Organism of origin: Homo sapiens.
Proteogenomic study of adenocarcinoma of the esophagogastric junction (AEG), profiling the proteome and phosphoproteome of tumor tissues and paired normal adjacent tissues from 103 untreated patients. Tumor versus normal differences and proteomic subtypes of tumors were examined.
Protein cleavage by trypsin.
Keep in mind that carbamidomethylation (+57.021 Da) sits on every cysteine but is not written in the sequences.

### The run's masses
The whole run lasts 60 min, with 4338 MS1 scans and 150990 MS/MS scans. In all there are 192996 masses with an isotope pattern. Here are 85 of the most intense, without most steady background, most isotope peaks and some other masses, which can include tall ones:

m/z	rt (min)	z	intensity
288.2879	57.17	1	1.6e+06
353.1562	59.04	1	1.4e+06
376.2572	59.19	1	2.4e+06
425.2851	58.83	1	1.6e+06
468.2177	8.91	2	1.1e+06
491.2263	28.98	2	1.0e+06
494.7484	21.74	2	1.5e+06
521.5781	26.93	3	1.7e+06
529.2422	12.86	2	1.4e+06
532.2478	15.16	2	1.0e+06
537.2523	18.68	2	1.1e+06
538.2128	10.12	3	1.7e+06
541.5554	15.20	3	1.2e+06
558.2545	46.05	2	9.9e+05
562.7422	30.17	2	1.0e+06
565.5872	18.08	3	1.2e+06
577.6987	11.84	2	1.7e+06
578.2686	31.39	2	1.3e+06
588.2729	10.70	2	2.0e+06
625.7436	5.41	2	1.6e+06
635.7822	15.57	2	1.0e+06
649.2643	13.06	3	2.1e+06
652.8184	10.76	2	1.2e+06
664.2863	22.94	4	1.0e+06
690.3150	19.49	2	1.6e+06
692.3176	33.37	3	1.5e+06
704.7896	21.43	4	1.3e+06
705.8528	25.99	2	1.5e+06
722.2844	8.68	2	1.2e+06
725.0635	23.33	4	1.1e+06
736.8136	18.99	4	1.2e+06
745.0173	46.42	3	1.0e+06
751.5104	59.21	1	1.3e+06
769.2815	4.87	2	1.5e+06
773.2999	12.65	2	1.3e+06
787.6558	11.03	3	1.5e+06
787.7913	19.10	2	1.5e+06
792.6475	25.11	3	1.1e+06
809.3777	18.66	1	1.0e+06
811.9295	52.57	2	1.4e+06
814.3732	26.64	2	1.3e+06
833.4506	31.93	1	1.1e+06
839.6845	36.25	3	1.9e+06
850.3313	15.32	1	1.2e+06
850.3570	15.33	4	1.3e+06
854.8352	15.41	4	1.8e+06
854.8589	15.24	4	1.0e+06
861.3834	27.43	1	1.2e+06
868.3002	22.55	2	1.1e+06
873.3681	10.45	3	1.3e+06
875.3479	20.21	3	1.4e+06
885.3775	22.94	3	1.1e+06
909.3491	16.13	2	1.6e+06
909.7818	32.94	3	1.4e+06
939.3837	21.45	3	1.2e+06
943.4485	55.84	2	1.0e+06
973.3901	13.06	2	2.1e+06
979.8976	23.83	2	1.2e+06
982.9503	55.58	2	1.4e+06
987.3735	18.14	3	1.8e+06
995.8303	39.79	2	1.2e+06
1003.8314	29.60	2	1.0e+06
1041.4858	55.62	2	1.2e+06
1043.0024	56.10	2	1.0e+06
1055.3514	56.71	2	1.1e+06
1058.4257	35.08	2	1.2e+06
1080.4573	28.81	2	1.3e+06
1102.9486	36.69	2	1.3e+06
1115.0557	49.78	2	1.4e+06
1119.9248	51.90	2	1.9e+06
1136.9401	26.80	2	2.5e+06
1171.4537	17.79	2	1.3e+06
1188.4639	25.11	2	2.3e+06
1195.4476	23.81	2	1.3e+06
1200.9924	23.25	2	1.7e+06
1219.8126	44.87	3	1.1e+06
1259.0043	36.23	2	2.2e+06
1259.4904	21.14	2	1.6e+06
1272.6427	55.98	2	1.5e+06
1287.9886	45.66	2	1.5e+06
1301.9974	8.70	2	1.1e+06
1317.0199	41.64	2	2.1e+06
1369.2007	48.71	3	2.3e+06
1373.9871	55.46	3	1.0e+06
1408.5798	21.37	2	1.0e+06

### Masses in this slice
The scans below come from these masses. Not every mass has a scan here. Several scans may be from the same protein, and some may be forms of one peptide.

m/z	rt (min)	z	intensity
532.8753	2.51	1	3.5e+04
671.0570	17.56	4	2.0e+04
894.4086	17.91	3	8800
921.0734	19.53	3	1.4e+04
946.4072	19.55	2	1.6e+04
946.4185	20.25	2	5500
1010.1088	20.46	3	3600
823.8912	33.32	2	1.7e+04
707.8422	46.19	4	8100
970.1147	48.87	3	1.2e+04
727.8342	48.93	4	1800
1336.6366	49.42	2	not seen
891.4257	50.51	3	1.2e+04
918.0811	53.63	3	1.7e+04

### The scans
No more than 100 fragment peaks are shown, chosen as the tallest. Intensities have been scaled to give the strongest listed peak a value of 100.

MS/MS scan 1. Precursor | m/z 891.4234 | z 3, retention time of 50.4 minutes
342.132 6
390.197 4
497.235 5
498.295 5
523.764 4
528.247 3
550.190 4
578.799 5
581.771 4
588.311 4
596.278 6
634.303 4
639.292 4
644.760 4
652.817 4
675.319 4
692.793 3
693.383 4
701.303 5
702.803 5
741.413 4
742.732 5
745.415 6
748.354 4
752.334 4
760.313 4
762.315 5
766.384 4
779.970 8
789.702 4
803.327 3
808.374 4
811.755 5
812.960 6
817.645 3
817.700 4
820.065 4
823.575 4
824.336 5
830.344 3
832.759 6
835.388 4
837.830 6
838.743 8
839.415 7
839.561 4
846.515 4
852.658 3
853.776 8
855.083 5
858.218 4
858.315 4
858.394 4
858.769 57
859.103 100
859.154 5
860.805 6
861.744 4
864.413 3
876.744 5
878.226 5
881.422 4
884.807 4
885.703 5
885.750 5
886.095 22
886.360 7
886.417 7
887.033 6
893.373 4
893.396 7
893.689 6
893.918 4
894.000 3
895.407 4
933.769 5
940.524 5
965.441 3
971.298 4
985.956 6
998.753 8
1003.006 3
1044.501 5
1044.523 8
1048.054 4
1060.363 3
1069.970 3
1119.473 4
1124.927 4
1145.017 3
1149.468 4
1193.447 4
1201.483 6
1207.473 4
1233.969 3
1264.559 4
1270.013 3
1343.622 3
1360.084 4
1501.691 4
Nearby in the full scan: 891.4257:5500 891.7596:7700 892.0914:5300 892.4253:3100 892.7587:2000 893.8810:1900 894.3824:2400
What it could be:
- T[Phospho]GSDHTNPTSPLLVKPSDLLEENK, 55%
- TGS[Phospho]DHTNPTSPLLVKPSDLLEENK, 20%
- TGSDHT[Phospho]NPTSPLLVKPSDLLEENK, 10%
Localization is not certain.
Source protein: RalBP1-associated Eps domain-containing protein 1 (REPS1, Q96D71)
Peak assignments (first sequence):
- 390.197: y3
- 745.415: y6
- 1044.523: y9
- 940.524: y17^2
- 1048.054: y19^2
- 644.760: b12^2
- 701.303: b13^2
- 893.373: b9-H3PO4
- 1060.363: b10-H2O
- 692.793: b13-NH3^2
- 858.769: parent-H3PO4^3
- 885.750: parent-NH3^3
- 859.103: parent-H3PO4^3 iso1

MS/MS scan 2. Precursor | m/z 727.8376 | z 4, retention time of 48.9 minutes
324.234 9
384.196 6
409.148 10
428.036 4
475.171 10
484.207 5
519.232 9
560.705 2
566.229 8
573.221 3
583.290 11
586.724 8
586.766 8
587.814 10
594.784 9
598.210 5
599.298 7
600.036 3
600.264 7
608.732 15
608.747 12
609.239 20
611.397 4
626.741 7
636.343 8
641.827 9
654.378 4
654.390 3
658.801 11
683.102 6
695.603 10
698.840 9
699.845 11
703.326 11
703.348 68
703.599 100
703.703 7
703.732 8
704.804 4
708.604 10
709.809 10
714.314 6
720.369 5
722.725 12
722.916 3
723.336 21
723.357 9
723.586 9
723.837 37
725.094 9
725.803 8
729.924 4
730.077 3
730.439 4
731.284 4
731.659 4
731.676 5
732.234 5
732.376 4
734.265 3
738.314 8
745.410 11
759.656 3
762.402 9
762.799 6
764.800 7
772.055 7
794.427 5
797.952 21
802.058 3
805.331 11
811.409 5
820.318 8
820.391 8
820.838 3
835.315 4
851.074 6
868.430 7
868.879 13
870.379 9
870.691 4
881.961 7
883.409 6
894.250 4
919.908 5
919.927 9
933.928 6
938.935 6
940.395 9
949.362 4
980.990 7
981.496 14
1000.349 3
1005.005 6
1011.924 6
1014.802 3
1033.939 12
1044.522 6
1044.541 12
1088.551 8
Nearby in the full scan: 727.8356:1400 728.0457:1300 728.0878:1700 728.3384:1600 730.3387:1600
What it could be:
- RTGS[Phospho]DHTNPTS[Phospho]PLLVKPSDLLEENK, 55%
- RT[Phospho]GSDHTNPTS[Phospho]PLLVKPSDLLEENK, 15%
- RTGSDHT[Phospho]NPTS[Phospho]PLLVKPSDLLEENK, 10%
- RTGS[Phospho]DHTNPT[Phospho]SPLLVKPSDLLEENK, 5%
- another sequence or form, 15%
Localization is not certain.
Source protein: RalBP1-associated Eps domain-containing protein 1 (REPS1, Q96D71)
Peak assignments (first sequence):
- 519.232: y4
- 745.410: y6
- 1044.522: y9
- 636.343: y11^2
- 797.952: y14^2
- 734.265: b6
- 835.315: b7
- 949.362: b8
- 475.171: b8^2
- 762.799: b13^2
- 868.879: b15^2
- 883.409: b23^3
- 384.196: b4-H3PO4
- 409.148: b7-H2O^2
- 608.747: b11-H3PO4^2
- 703.348: parent-H3PO4^4
- 723.336: parent-H2O^4
- 723.586: parent-NH3^4
- 703.599: parent-H3PO4^4 iso1

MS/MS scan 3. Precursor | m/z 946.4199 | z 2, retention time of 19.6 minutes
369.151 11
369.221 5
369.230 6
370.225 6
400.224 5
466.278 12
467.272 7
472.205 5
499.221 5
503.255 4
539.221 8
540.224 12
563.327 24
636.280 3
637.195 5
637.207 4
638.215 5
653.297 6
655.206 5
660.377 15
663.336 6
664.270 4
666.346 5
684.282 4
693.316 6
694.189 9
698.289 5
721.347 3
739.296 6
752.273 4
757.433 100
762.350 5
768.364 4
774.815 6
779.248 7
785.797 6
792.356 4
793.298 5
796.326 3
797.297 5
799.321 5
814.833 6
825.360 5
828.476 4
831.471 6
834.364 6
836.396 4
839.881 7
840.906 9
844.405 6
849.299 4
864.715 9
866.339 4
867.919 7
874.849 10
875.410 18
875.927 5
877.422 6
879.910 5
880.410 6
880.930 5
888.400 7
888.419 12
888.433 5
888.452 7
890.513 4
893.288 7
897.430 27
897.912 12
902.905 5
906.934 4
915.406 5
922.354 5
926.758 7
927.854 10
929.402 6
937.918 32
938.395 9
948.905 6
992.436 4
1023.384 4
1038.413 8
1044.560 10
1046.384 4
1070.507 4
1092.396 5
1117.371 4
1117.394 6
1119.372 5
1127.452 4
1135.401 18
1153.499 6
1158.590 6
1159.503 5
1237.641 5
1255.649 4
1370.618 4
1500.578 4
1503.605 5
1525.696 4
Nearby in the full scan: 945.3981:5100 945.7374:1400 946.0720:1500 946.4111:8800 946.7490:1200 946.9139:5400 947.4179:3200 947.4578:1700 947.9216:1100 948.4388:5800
What it could be:
- SHSGTS[Phospho]PDNTAPPPPPPR, 85%
- SHSGT[Phospho]SPDNTAPPPPPPR, 5%
Localization is not certain.
Source protein: RalBP1-associated Eps domain-containing protein 1 (REPS1, Q96D71)
Peak assignments (first sequence):
- 369.221: y3
- 466.278: y4
- 563.327: y5
- 660.377: y6
- 757.433: y7
- 828.476: y8
- 1158.590: y11
- 1255.649: y12
- 762.350: y14^2
- 834.364: y16^2
- 902.905: y17^2
- 369.151: b4
- 637.195: b6
- 1135.401: b11
- 1237.641: y12-H2O
- 825.360: y16-H2O^2
- 539.221: b6-H3PO4
- 636.280: b7-H3PO4
- 1117.394: b11-H2O
- 897.430: parent-H3PO4^2
- 937.918: parent-NH3^2

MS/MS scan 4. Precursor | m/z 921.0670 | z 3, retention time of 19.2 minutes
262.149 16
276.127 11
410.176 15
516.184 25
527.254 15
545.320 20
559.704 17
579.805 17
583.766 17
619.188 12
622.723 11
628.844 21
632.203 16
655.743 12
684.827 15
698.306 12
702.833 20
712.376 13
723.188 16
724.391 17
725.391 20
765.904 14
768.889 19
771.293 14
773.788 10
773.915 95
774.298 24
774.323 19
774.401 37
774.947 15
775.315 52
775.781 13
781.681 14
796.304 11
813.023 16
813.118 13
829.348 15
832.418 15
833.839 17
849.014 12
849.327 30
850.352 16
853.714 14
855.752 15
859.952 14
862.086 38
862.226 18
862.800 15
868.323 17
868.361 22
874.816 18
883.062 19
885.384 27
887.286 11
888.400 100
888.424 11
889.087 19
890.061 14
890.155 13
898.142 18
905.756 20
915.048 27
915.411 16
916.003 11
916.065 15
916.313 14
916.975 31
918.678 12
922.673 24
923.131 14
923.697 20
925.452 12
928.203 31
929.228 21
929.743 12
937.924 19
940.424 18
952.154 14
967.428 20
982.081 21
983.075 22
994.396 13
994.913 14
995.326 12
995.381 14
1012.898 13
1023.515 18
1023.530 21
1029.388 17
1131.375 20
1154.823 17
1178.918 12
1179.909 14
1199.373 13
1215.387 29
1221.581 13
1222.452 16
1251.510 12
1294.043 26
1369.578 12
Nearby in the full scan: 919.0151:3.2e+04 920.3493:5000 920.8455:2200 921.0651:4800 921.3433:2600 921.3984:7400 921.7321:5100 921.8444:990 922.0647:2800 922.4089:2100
What it could be:
- S[Phospho]HSGTS[Phospho]PDNTAPPPPPPRPQPSHSR, 55%
- S[Phospho]HS[Phospho]GTSPDNTAPPPPPPRPQPSHSR, 15%
- SHS[Phospho]GTS[Phospho]PDNTAPPPPPPRPQPSHSR, 10%
- S[Phospho]HSGT[Phospho]SPDNTAPPPPPPRPQPSHSR, 5%
- another sequence or form, 15%
Localization is not certain.
Source protein: RalBP1-associated Eps domain-containing protein 1 (REPS1, Q96D71)
Peak assignments (first sequence):
- 262.149: y2
- 579.805: y10^2
- 725.391: y13^2
- 773.915: y14^2
- 859.952: y16^2
- 916.975: y17^2
- 929.228: b8
- 1215.387: b11
- 1294.043: b24^2
- 619.188: b6-H3PO4
- 850.352: b17-H3PO4^2
- 888.400: parent-H3PO4^3
- 915.048: parent-H2O^3
- 545.320: internal PPPPR

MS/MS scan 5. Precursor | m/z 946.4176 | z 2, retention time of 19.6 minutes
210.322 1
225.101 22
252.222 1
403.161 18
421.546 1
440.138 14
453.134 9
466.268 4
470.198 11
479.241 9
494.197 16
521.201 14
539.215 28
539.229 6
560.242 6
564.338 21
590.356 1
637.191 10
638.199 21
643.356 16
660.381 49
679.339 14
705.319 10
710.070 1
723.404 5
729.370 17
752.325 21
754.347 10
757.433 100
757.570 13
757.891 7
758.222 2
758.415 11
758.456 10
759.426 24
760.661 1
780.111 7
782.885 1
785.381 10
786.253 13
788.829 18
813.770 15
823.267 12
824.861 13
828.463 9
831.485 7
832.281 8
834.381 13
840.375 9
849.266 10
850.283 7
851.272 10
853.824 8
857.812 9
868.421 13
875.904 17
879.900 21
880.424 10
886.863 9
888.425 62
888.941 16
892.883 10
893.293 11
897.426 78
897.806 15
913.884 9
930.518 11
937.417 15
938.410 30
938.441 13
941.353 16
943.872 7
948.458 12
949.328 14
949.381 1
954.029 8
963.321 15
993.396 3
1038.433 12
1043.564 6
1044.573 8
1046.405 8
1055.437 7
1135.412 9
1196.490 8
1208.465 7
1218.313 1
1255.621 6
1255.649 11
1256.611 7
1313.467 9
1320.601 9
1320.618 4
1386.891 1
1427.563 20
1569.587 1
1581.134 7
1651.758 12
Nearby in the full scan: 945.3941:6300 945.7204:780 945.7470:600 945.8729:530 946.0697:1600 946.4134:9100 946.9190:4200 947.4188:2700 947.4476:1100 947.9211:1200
Same precursor as scan 3 and at about the same time. The peaks in common include scan 3's b6, b11, y4, y6, y7, y8, y12 and y16^2.
What it could be:
- SHSGTS[Phospho]PDNTAPPPPPPR, 95%
Source protein: RalBP1-associated Eps domain-containing protein 1 (REPS1, Q96D71)
Peak assignments:
- 466.268: y4
- 660.381: y6
- 757.433: y7
- 828.463: y8
- 1043.564: y10
- 1255.649: y12
- 834.381: y16^2
- 225.101: b2
- 470.198: b5
- 637.191: b6
- 849.266: b8
- 963.321: b9
- 1135.412: b11
- 643.356: y6-NH3
- 785.381: y16-H3PO4^2
- 539.215: b6-H3PO4
- 897.426: parent-H3PO4^2
- 937.417: parent-H2O^2

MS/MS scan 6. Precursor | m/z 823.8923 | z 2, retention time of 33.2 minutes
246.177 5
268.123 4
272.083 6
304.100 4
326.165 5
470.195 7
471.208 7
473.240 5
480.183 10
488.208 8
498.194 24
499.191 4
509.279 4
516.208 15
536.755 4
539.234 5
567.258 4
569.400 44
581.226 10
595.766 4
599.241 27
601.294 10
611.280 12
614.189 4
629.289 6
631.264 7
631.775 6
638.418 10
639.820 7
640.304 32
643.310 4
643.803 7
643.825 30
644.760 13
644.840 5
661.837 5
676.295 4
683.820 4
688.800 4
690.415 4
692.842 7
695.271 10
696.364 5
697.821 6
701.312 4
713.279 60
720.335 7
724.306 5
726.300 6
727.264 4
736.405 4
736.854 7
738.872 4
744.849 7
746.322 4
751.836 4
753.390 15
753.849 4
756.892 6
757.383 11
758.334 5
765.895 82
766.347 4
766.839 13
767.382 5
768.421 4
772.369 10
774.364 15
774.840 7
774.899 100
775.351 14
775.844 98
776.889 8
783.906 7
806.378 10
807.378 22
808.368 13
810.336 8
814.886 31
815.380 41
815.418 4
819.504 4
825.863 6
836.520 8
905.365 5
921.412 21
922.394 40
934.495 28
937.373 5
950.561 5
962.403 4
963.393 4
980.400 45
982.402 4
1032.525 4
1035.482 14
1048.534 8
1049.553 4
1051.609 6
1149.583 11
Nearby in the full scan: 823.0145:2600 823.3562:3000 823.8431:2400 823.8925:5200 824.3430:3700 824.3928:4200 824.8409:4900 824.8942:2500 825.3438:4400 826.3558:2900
What it could be:
- TGSDHTNPTS[Phospho]PLLVK, 95%
Source protein: RalBP1-associated Eps domain-containing protein 1 (REPS1, Q96D71)
Peak assignments:
- 246.177: y2
- 569.400: y5
- 736.405: y6
- 934.495: y8
- 1048.534: y9
- 1149.583: y10
- 643.825: y11^2
- 744.849: y13^2
- 498.194: b5
- 599.241: b6
- 713.279: b7
- 810.336: b8
- 644.760: b12^2
- 701.312: b13^2
- 638.418: y6-H3PO4
- 836.520: y8-H3PO4
- 950.561: y9-H3PO4
- 1051.609: y10-H3PO4
- 480.183: b5-H2O
- 581.226: b6-H2O
- 695.271: b7-H2O
- 980.400: b10-H3PO4
- 539.234: b11-H3PO4^2
- 595.766: b12-H3PO4^2
- 470.195: a5
- 774.899: parent-H3PO4^2
- 814.886: parent-H2O^2
- 815.380: parent-NH3^2

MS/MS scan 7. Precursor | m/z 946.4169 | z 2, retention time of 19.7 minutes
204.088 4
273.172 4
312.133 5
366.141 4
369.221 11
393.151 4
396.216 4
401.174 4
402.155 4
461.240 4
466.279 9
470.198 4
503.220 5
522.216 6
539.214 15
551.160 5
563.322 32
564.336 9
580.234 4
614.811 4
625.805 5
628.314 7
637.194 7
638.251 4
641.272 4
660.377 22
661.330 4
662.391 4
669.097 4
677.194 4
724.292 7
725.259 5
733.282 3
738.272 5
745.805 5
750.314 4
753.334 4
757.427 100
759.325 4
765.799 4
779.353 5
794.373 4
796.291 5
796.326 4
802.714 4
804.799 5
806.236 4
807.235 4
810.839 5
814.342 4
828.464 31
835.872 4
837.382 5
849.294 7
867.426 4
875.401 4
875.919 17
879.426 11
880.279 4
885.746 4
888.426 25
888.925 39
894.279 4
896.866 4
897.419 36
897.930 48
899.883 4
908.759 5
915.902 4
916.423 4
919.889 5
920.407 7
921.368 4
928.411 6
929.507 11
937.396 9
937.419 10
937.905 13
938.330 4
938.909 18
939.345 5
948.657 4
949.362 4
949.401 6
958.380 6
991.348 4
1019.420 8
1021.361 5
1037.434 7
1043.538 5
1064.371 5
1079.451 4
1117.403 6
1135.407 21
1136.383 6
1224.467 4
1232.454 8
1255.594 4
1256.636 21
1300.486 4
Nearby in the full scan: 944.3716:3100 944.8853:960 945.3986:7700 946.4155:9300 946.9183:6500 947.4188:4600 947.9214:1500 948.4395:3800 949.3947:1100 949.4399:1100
Same precursor as scan 5 and at about the same time. Recurring here: that scan's b5, b6, b11, y4, y6, y7 and y8.
What it could be:
- SHSGTS[Phospho]PDNTAPPPPPPR, 95%
Source protein: RalBP1-associated Eps domain-containing protein 1 (REPS1, Q96D71)
Peak assignments:
- 369.221: y3
- 466.279: y4
- 563.322: y5
- 660.377: y6
- 757.427: y7
- 828.464: y8
- 929.507: y9
- 628.314: y12^2
- 312.133: b3
- 470.198: b5
- 637.194: b6
- 849.294: b8
- 1064.371: b10
- 1135.407: b11
- 1232.454: b12
- 810.839: b16^2
- 753.334: y14-H2O^2
- 539.214: b6-H3PO4
- 1037.434: b11-H3PO4
- 1117.403: b11-H2O
- 897.419: parent-H3PO4^2
- 937.419: parent-H2O^2
- 937.905: parent-NH3^2

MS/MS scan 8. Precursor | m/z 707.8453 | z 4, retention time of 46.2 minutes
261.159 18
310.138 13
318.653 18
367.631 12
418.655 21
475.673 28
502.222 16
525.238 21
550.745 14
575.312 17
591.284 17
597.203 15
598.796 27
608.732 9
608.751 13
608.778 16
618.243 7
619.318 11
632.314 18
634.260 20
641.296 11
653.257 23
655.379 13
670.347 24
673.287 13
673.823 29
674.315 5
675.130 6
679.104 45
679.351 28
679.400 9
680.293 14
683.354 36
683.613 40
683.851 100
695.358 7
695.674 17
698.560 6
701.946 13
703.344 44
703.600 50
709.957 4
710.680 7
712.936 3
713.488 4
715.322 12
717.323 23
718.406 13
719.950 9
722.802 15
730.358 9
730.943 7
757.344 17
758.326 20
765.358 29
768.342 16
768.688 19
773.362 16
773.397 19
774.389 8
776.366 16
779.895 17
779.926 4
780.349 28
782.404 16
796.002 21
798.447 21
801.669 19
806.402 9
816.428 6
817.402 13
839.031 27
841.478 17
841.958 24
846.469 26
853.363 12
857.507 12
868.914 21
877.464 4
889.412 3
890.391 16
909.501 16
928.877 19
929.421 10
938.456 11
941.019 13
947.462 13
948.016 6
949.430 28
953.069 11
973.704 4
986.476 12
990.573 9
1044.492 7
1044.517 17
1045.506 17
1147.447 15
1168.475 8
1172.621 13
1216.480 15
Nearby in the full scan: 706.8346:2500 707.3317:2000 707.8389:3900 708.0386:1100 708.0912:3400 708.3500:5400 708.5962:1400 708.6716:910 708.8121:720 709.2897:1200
What it could be:
- RTGS[Phospho]DHTNPTSPLLVKPSDLLEENK, 50%
- RT[Phospho]GSDHTNPTSPLLVKPSDLLEENK, 25%
- RTGSDHT[Phospho]NPTSPLLVKPSDLLEENK, 15%
Localization is not certain.
Source protein: RalBP1-associated Eps domain-containing protein 1 (REPS1, Q96D71)
Peak assignments (first sequence):
- 261.159: y2
- 632.314: y5
- 947.462: y8
- 1044.517: y9
- 1172.621: y10
- 841.478: y15^2
- 597.203: b5
- 367.631: b6^2
- 1147.447: b10
- 722.802: b13^2
- 502.222: y4-NH3
- 525.238: b10-H3PO4^2
- 1216.480: b11-H2O
- 608.732: b11-H2O^2
- 673.823: b13-H3PO4^2
- 730.358: b14-H3PO4^2
- 779.895: b15-H3PO4^2
- 683.354: parent-H3PO4^4
- 703.344: parent-H2O^4
- 703.600: parent-NH3^4

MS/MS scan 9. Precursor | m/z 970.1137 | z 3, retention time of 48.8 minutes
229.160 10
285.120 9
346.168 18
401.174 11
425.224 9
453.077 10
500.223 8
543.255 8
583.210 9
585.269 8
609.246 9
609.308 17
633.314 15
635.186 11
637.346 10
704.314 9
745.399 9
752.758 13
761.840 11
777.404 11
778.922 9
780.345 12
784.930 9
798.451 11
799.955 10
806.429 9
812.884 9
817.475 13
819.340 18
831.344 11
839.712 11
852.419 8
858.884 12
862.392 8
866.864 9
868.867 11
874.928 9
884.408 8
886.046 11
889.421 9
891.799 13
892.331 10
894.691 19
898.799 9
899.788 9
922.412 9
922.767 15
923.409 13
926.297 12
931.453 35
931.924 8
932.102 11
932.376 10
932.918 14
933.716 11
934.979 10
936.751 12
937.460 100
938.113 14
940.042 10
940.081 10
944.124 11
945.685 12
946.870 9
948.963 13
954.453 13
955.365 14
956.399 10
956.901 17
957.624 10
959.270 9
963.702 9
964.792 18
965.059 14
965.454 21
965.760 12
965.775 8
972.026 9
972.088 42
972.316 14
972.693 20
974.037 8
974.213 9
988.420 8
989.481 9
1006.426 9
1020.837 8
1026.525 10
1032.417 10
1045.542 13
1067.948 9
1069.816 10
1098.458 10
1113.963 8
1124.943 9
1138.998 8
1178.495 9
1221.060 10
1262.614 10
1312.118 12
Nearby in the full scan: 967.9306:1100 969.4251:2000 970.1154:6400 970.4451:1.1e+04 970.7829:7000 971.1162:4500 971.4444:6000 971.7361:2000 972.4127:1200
What it could be:
- RTGSDHT[Phospho]NPTS[Phospho]PLLVKPSDLLEENK, 15%
- RTGS[Phospho]DHTNPTS[Phospho]PLLVKPSDLLEENK, 15%
- RTGSDHTNPT[Phospho]S[Phospho]PLLVKPSDLLEENK, 10%
- RTGS[Phospho]DHT[Phospho]NPTSPLLVKPSDLLEENK, 5%
- another sequence or form, 55%
Localization is not certain.
Source protein: RalBP1-associated Eps domain-containing protein 1 (REPS1, Q96D71), if the peptide is right
Peak assignments (first sequence):
- 745.399: y6
- 819.340: b14^2
- 868.867: b15^2
- 932.918: b16^2
- 1138.998: b20^2
- 1026.525: y9-H2O
- 937.460: parent-H3PO4^3

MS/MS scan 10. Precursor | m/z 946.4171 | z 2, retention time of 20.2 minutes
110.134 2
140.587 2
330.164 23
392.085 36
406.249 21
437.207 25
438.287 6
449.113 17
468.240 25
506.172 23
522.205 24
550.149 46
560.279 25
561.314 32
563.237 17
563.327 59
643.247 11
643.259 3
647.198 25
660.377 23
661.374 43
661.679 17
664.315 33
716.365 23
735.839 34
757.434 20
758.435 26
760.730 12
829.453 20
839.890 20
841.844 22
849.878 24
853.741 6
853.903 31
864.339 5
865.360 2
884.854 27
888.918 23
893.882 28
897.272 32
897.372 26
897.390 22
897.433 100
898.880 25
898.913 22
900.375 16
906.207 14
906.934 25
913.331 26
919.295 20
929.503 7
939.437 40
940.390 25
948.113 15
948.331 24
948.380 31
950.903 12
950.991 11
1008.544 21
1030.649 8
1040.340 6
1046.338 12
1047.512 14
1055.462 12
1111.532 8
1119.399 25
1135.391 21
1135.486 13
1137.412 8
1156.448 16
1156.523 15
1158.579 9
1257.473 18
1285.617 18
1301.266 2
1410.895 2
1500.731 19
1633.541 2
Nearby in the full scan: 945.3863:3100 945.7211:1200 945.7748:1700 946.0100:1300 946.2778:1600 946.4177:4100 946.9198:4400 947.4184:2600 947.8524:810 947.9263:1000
The same precursor as scan 7. A modification may sit on another residue here, which would move the fragments between the two sites. The peaks in common include scan 7's b11, y5, y6, y7 and y9.
What it could be:
- S[Phospho]HSGTSPDNTAPPPPPPR, 70%
- another sequence or form, 30%
Source protein: RalBP1-associated Eps domain-containing protein 1 (REPS1, Q96D71), if the peptide is right
Peak assignments:
- 563.327: y5
- 660.377: y6
- 757.434: y7
- 929.503: y9
- 1158.579: y11
- 1500.731: y15
- 449.113: b4
- 1135.391: b11
- 853.903: y17-H2O^2
- 1046.338: b10-H2O
- 897.433: parent-H3PO4^2

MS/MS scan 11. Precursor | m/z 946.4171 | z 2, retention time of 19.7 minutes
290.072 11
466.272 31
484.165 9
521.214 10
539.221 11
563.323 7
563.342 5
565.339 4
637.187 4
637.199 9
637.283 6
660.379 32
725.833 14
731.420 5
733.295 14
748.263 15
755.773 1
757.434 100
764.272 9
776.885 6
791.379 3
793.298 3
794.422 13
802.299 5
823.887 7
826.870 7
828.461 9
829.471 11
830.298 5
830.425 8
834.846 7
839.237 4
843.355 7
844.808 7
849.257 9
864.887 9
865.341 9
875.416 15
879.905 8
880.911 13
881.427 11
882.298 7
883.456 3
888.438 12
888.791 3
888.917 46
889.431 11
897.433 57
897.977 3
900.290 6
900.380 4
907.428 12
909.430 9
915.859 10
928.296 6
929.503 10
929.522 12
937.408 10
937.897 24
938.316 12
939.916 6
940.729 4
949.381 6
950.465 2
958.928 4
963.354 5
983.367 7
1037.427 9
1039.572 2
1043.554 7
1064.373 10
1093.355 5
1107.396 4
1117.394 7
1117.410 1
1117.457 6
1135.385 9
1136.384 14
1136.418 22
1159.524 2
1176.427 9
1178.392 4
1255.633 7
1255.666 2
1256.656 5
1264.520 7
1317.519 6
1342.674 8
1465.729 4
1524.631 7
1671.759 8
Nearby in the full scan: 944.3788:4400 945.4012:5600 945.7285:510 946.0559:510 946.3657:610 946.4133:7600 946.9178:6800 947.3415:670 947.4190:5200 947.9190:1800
What it could be:
- S[Phospho]HSGTSPDNTAPPPPPPR, 50%
- SHS[Phospho]GTSPDNTAPPPPPPR, 30%
- SHSGT[Phospho]SPDNTAPPPPPPR, 10%
- SHSGTS[Phospho]PDNTAPPPPPPR, 5%
Localization is not certain.
Source protein: RalBP1-associated Eps domain-containing protein 1 (REPS1, Q96D71)
Peak assignments (first sequence):
- 466.272: y4
- 563.323: y5
- 660.379: y6
- 757.434: y7
- 828.461: y8
- 929.522: y9
- 1043.554: y10
- 1255.633: y12
- 1342.674: y13
- 637.199: b6
- 849.257: b8
- 1064.373: b10
- 1135.385: b11
- 539.221: b6-H3PO4
- 865.341: b9-H3PO4
- 1037.427: b11-H3PO4
- 1117.394: b11-H2O
- 1107.396: a11
- 897.433: parent-H3PO4^2
- 937.408: parent-H2O^2
- 937.897: parent-NH3^2

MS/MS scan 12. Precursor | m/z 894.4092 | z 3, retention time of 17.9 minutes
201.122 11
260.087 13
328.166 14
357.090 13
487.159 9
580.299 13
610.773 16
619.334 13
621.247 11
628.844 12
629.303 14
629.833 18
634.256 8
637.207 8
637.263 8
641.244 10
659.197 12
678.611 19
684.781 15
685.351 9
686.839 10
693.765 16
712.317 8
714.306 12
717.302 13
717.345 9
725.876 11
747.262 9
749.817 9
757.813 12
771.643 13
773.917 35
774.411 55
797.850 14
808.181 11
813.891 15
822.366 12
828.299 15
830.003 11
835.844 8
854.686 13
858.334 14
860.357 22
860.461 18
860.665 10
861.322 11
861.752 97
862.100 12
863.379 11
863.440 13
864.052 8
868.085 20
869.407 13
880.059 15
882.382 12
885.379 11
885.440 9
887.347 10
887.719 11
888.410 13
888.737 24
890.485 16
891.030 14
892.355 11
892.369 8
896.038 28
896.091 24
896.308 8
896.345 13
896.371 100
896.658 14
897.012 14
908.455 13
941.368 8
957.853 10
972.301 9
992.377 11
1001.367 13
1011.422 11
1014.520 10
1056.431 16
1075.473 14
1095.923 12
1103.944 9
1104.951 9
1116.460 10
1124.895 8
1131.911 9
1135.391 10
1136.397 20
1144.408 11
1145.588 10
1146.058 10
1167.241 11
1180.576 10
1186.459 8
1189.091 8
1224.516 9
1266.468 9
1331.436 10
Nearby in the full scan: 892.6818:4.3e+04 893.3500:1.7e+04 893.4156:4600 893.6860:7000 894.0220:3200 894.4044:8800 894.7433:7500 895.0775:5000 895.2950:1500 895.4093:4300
What it could be:
- S[Phospho]HSGTSPDNTAPPPPPPRPQPSHSR, 60%
- another sequence or form, 40%
Source protein: RalBP1-associated Eps domain-containing protein 1 (REPS1, Q96D71), if the peptide is right
Peak assignments:
- 773.917: y14^2
- 1145.588: y22^2
- 1189.091: y23^2
- 637.207: b6
- 1135.391: b11
- 619.334: y11-H2O^2
- 908.455: y17-NH3^2
- 1014.520: y19-NH3^2
- 1180.576: y23-NH3^2
- 861.752: parent-H3PO4^3
- 888.410: parent-H2O^3
- 888.737: parent-NH3^3

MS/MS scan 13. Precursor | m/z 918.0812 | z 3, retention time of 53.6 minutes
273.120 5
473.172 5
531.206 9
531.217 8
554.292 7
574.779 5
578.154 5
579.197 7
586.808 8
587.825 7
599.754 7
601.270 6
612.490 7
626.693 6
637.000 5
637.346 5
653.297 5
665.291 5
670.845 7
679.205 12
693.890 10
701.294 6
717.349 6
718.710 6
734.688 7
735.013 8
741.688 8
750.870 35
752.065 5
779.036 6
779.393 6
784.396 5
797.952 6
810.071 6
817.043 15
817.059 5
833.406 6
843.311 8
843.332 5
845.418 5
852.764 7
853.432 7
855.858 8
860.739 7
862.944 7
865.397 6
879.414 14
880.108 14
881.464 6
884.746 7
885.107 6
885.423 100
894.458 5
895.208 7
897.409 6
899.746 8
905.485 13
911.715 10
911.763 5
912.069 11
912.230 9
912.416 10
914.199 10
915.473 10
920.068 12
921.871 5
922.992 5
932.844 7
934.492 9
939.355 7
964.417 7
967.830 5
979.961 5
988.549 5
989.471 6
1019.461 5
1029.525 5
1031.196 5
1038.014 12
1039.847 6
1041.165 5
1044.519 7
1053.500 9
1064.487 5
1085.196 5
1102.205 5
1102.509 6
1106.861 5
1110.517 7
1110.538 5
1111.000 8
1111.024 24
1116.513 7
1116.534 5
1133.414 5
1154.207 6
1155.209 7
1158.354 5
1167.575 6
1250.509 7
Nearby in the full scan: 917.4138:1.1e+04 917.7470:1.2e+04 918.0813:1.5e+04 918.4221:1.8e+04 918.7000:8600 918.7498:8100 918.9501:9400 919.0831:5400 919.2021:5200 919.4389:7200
What it could be:
- TGS[Phospho]DHTNPTS[Phospho]PLLVKPSDLLEENK, 45%
- T[Phospho]GSDHTNPTS[Phospho]PLLVKPSDLLEENK, 30%
- another sequence or form, 25%
Localization is not certain.
Source protein: RalBP1-associated Eps domain-containing protein 1 (REPS1, Q96D71), if the peptide is right
Peak assignments (first sequence):
- 1044.519: y9
- 586.808: y10^2
- 797.952: y14^2
- 881.464: y15^2
- 865.397: y22^3
- 578.154: b5
- 679.205: b6
- 1158.354: b10
- 988.549: y18-H3PO4^2
- 885.423: parent-H3PO4^3
- 912.069: parent-H2O^3
- 912.416: parent-NH3^3

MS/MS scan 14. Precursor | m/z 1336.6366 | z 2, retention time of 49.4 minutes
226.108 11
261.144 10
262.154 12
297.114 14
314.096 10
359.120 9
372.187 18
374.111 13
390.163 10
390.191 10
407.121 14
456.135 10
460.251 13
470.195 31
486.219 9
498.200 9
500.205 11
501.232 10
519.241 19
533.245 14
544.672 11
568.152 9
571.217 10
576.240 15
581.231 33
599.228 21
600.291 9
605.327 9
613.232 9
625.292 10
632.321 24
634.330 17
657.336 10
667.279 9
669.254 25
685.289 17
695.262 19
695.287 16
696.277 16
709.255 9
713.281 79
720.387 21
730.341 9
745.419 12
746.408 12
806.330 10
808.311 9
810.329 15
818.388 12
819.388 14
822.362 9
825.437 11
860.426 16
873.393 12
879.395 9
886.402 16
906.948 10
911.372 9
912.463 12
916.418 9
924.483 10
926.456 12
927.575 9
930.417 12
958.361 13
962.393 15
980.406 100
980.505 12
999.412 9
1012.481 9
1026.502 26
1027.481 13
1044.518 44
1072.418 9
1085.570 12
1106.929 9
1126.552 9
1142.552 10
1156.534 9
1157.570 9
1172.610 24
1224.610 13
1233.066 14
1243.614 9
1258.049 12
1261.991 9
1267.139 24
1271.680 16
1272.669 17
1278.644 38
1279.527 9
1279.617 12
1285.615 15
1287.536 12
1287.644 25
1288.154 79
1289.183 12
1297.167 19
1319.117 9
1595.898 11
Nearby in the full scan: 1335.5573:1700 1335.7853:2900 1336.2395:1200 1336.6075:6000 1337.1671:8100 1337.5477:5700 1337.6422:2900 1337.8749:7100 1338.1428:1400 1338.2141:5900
Compared with scan 6, this peptide measures about 1025.49 Da heavier. Recurring here: that scan's b5, b7 and b8. Moved by the same mass: that scan's y2 to 1271.680 (y11 here).
What it could be:
- TGSDHTNPTS[Phospho]PLLVKPSDLLEENK, 95%
- TGSDHTNPT[Phospho]SPLLVKPSDLLEENK, 5%
Localization is not certain.
Source protein: RalBP1-associated Eps domain-containing protein 1 (REPS1, Q96D71)
Peak assignments (first sequence):
- 390.191: y3
- 519.241: y4
- 632.321: y5
- 745.419: y6
- 860.426: y7
- 1044.518: y9
- 1172.610: y10
- 1271.680: y11
- 980.505: y17^2
- 498.200: b5
- 713.281: b7
- 810.329: b8
- 911.372: b9
- 372.187: y3-H2O
- 501.232: y4-H2O
- 1026.502: y9-H2O
- 1027.481: y9-NH3
- 581.231: b6-H2O
- 695.262: b7-H2O
- 980.406: b10-H3PO4
- 1012.481: b19-NH3^2
- 1157.570: b22-H3PO4^2
- 470.195: a5
- 685.289: a7
- 1287.644: parent-H3PO4^2
- 486.219: internal LEEN
- 576.240: internal PTS[Phospho]PL

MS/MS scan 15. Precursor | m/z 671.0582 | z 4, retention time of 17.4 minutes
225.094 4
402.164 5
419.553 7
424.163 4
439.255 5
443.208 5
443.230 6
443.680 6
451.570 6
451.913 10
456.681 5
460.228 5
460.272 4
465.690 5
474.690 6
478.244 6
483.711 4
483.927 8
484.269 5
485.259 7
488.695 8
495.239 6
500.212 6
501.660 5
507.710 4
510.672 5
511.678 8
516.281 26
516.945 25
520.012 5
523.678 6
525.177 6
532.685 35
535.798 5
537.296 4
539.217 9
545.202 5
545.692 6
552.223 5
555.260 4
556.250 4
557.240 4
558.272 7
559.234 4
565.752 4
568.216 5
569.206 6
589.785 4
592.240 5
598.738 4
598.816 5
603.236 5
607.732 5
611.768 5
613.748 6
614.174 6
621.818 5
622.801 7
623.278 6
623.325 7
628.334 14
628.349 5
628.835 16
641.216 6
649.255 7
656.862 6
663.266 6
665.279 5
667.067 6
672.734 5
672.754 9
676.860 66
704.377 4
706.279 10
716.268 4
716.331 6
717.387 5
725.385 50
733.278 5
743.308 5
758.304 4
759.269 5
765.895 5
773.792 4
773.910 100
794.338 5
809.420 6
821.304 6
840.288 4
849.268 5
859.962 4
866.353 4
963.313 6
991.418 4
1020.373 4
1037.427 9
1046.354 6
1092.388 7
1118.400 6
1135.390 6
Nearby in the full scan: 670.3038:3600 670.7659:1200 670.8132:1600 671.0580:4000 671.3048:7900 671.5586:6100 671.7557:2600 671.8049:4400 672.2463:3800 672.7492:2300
What it could be:
- SHSGTS[Phospho]PDNTAPPPPPPRPQPSHSR, 35%
- S[Phospho]HSGTSPDNTAPPPPPPRPQPSHSR, 25%
- SHS[Phospho]GTSPDNTAPPPPPPRPQPSHSR, 20%
- SHSGT[Phospho]SPDNTAPPPPPPRPQPSHSR, 5%
Localization is not certain.
Source protein: RalBP1-associated Eps domain-containing protein 1 (REPS1, Q96D71)
Peak assignments (first sequence):
- 628.334: y11^2
- 676.860: y12^2
- 451.570: y12^3
- 725.385: y13^2
- 483.927: y13^3
- 773.910: y14^2
- 516.281: y14^3
- 809.420: y15^2
- 859.962: y16^2
- 225.094: b2
- 849.268: b8
- 963.313: b9
- 532.685: b10^2
- 1135.390: b11
- 568.216: b11^2
- 539.217: b6-H3PO4
- 1046.354: b10-H2O
- 523.678: b10-H2O^2
- 1037.427: b11-H3PO4
- 1118.400: b11-NH3
- 607.732: b12-H2O^2
- 628.835: y11^2 iso1

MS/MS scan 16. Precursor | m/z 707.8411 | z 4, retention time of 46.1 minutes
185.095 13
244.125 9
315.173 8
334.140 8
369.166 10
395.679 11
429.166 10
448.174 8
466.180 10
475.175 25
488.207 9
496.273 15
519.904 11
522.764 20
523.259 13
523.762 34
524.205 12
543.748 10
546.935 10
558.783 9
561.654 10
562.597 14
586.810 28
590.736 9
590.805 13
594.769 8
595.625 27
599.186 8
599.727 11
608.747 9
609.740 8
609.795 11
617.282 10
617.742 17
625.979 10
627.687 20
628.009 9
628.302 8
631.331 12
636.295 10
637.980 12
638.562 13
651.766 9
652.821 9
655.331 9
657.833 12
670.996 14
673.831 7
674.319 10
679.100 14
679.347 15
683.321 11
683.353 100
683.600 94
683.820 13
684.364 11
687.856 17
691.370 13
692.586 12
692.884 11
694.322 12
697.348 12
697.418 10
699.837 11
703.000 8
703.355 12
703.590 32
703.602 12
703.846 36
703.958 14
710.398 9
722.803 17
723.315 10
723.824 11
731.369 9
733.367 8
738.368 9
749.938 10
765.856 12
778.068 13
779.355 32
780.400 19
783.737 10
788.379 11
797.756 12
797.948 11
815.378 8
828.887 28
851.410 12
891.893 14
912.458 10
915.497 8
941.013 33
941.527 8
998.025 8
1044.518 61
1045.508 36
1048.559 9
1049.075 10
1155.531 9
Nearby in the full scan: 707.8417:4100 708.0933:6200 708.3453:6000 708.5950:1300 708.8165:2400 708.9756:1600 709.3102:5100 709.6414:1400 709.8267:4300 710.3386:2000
What it could be:
- RTGS[Phospho]DHTNPTSPLLVKPSDLLEENK, 45%
- RTGSDHT[Phospho]NPTSPLLVKPSDLLEENK, 35%
- RT[Phospho]GSDHTNPTSPLLVKPSDLLEENK, 5%
Localization is not certain.
Source protein: RalBP1-associated Eps domain-containing protein 1 (REPS1, Q96D71)
Peak assignments (first sequence):
- 1044.518: y9
- 522.764: y9^2
- 586.810: y10^2
- 692.884: y12^2
- 797.948: y14^2
- 315.173: b3
- 475.175: b8^2
- 617.742: b11^2
- 722.803: b13^2
- 779.355: b14^2
- 519.904: b14^3
- 828.887: b15^2
- 595.625: b16^3
- 244.125: y2-NH3
- 684.364: y12-NH3^2
- 369.166: b7-H3PO4^2
- 466.180: b8-H2O^2
- 608.747: b11-H2O^2
- 617.282: b12-H3PO4^2
- 673.831: b13-H3PO4^2
- 683.353: parent-H3PO4^4
- 703.355: parent-H2O^4
- 703.590: parent-NH3^4
- 496.273: internal PTSPL
- 655.331: internal PSDLLE
- 683.600: parent-H3PO4^4 iso1
- 703.602: parent-H2O^4 iso1
- 703.846: parent-NH3^4 iso1

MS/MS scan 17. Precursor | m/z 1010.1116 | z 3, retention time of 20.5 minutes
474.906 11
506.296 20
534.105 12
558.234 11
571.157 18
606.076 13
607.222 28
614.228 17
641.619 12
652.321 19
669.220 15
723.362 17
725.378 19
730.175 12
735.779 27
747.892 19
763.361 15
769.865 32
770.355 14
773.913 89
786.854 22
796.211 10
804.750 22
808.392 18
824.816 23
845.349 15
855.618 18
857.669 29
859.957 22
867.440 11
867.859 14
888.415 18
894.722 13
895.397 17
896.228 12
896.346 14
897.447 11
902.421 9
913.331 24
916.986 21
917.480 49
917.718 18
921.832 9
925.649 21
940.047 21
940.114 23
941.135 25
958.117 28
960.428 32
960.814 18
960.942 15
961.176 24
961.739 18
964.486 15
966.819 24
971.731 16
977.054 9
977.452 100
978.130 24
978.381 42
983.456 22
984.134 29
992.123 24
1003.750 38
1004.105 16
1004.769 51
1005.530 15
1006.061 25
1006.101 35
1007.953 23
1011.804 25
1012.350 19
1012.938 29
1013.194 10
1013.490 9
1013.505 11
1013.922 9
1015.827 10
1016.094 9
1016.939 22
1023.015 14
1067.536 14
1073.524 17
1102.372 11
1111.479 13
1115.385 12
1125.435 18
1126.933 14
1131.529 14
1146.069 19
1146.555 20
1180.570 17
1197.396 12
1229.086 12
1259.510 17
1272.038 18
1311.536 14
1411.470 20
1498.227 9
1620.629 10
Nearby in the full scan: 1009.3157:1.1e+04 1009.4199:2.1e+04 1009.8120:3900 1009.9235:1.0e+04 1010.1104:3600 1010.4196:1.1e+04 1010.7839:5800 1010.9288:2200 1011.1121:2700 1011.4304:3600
What it could be:
- [Gln->pyro-Glu]-QRS[Phospho]HSGTS[Phospho]PDNTAPPPPPPRPQPSHSR, 35%
- [Gln->pyro-Glu]-QRSHS[Phospho]GTS[Phospho]PDNTAPPPPPPRPQPSHSR, 25%
- [Gln->pyro-Glu]-QRS[Phospho]HS[Phospho]GTSPDNTAPPPPPPRPQPSHSR, 20%
- another sequence or form, 20%
Localization is not certain.
Source protein: RalBP1-associated Eps domain-containing protein 1 (REPS1, Q96D71), if the peptide is right
Peak assignments (first sequence):
- 808.392: y7
- 725.378: y13^2
- 773.913: y14^2
- 859.957: y16^2
- 916.986: y17^2
- 1023.015: y19^2
- 1229.086: y23^2
- 1411.470: b12
- 1272.038: b23^2
- 977.452: parent-H3PO4^3
- 1004.105: parent-H2O^3

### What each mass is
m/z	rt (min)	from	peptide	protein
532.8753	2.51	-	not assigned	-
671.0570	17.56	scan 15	SHSGTS[Phospho]PDNTAPPPPPPRPQPSHSR (site uncertain)	REPS1
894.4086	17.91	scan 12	S[Phospho]HSGTSPDNTAPPPPPPRPQPSHSR (uncertain)	REPS1, if the peptide is right
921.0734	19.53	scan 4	S[Phospho]HSGTS[Phospho]PDNTAPPPPPPRPQPSHSR (site uncertain)	REPS1
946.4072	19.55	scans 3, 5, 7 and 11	SHSGTS[Phospho]PDNTAPPPPPPR	REPS1
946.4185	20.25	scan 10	S[Phospho]HSGTSPDNTAPPPPPPR (uncertain)	REPS1, if the peptide is right
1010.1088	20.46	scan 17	[Gln->pyro-Glu]-QRS[Phospho]HSGTS[Phospho]PDNTAPPPPPPRPQPSHSR (only a guess)	REPS1, if the peptide is right
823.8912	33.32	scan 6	TGSDHTNPTS[Phospho]PLLVK	REPS1
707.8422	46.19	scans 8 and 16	RTGS[Phospho]DHTNPTSPLLVKPSDLLEENK (site uncertain)	REPS1
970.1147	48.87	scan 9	RTGSDHT[Phospho]NPTS[Phospho]PLLVKPSDLLEENK (only a guess)	REPS1, if the peptide is right
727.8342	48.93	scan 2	RTGS[Phospho]DHTNPTS[Phospho]PLLVKPSDLLEENK (site uncertain)	REPS1
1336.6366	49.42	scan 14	TGSDHTNPTS[Phospho]PLLVKPSDLLEENK (site uncertain)	REPS1
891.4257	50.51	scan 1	T[Phospho]GSDHTNPTSPLLVKPSDLLEENK (site uncertain)	REPS1
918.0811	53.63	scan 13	TGS[Phospho]DHTNPTS[Phospho]PLLVKPSDLLEENK (only a guess)	REPS1, if the peptide is right

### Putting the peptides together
- Scans 1, 2, 3, 4, 5, 6, 7, 8, 11, 14, 15 and 16: 5 peptides of RalBP1-associated Eps domain-containing protein 1 (REPS1, Q96D71). These scans cover residues 472-496 and 535-559 of its 796 residues. Scans 9, 10, 12, 13 and 17 may belong here too.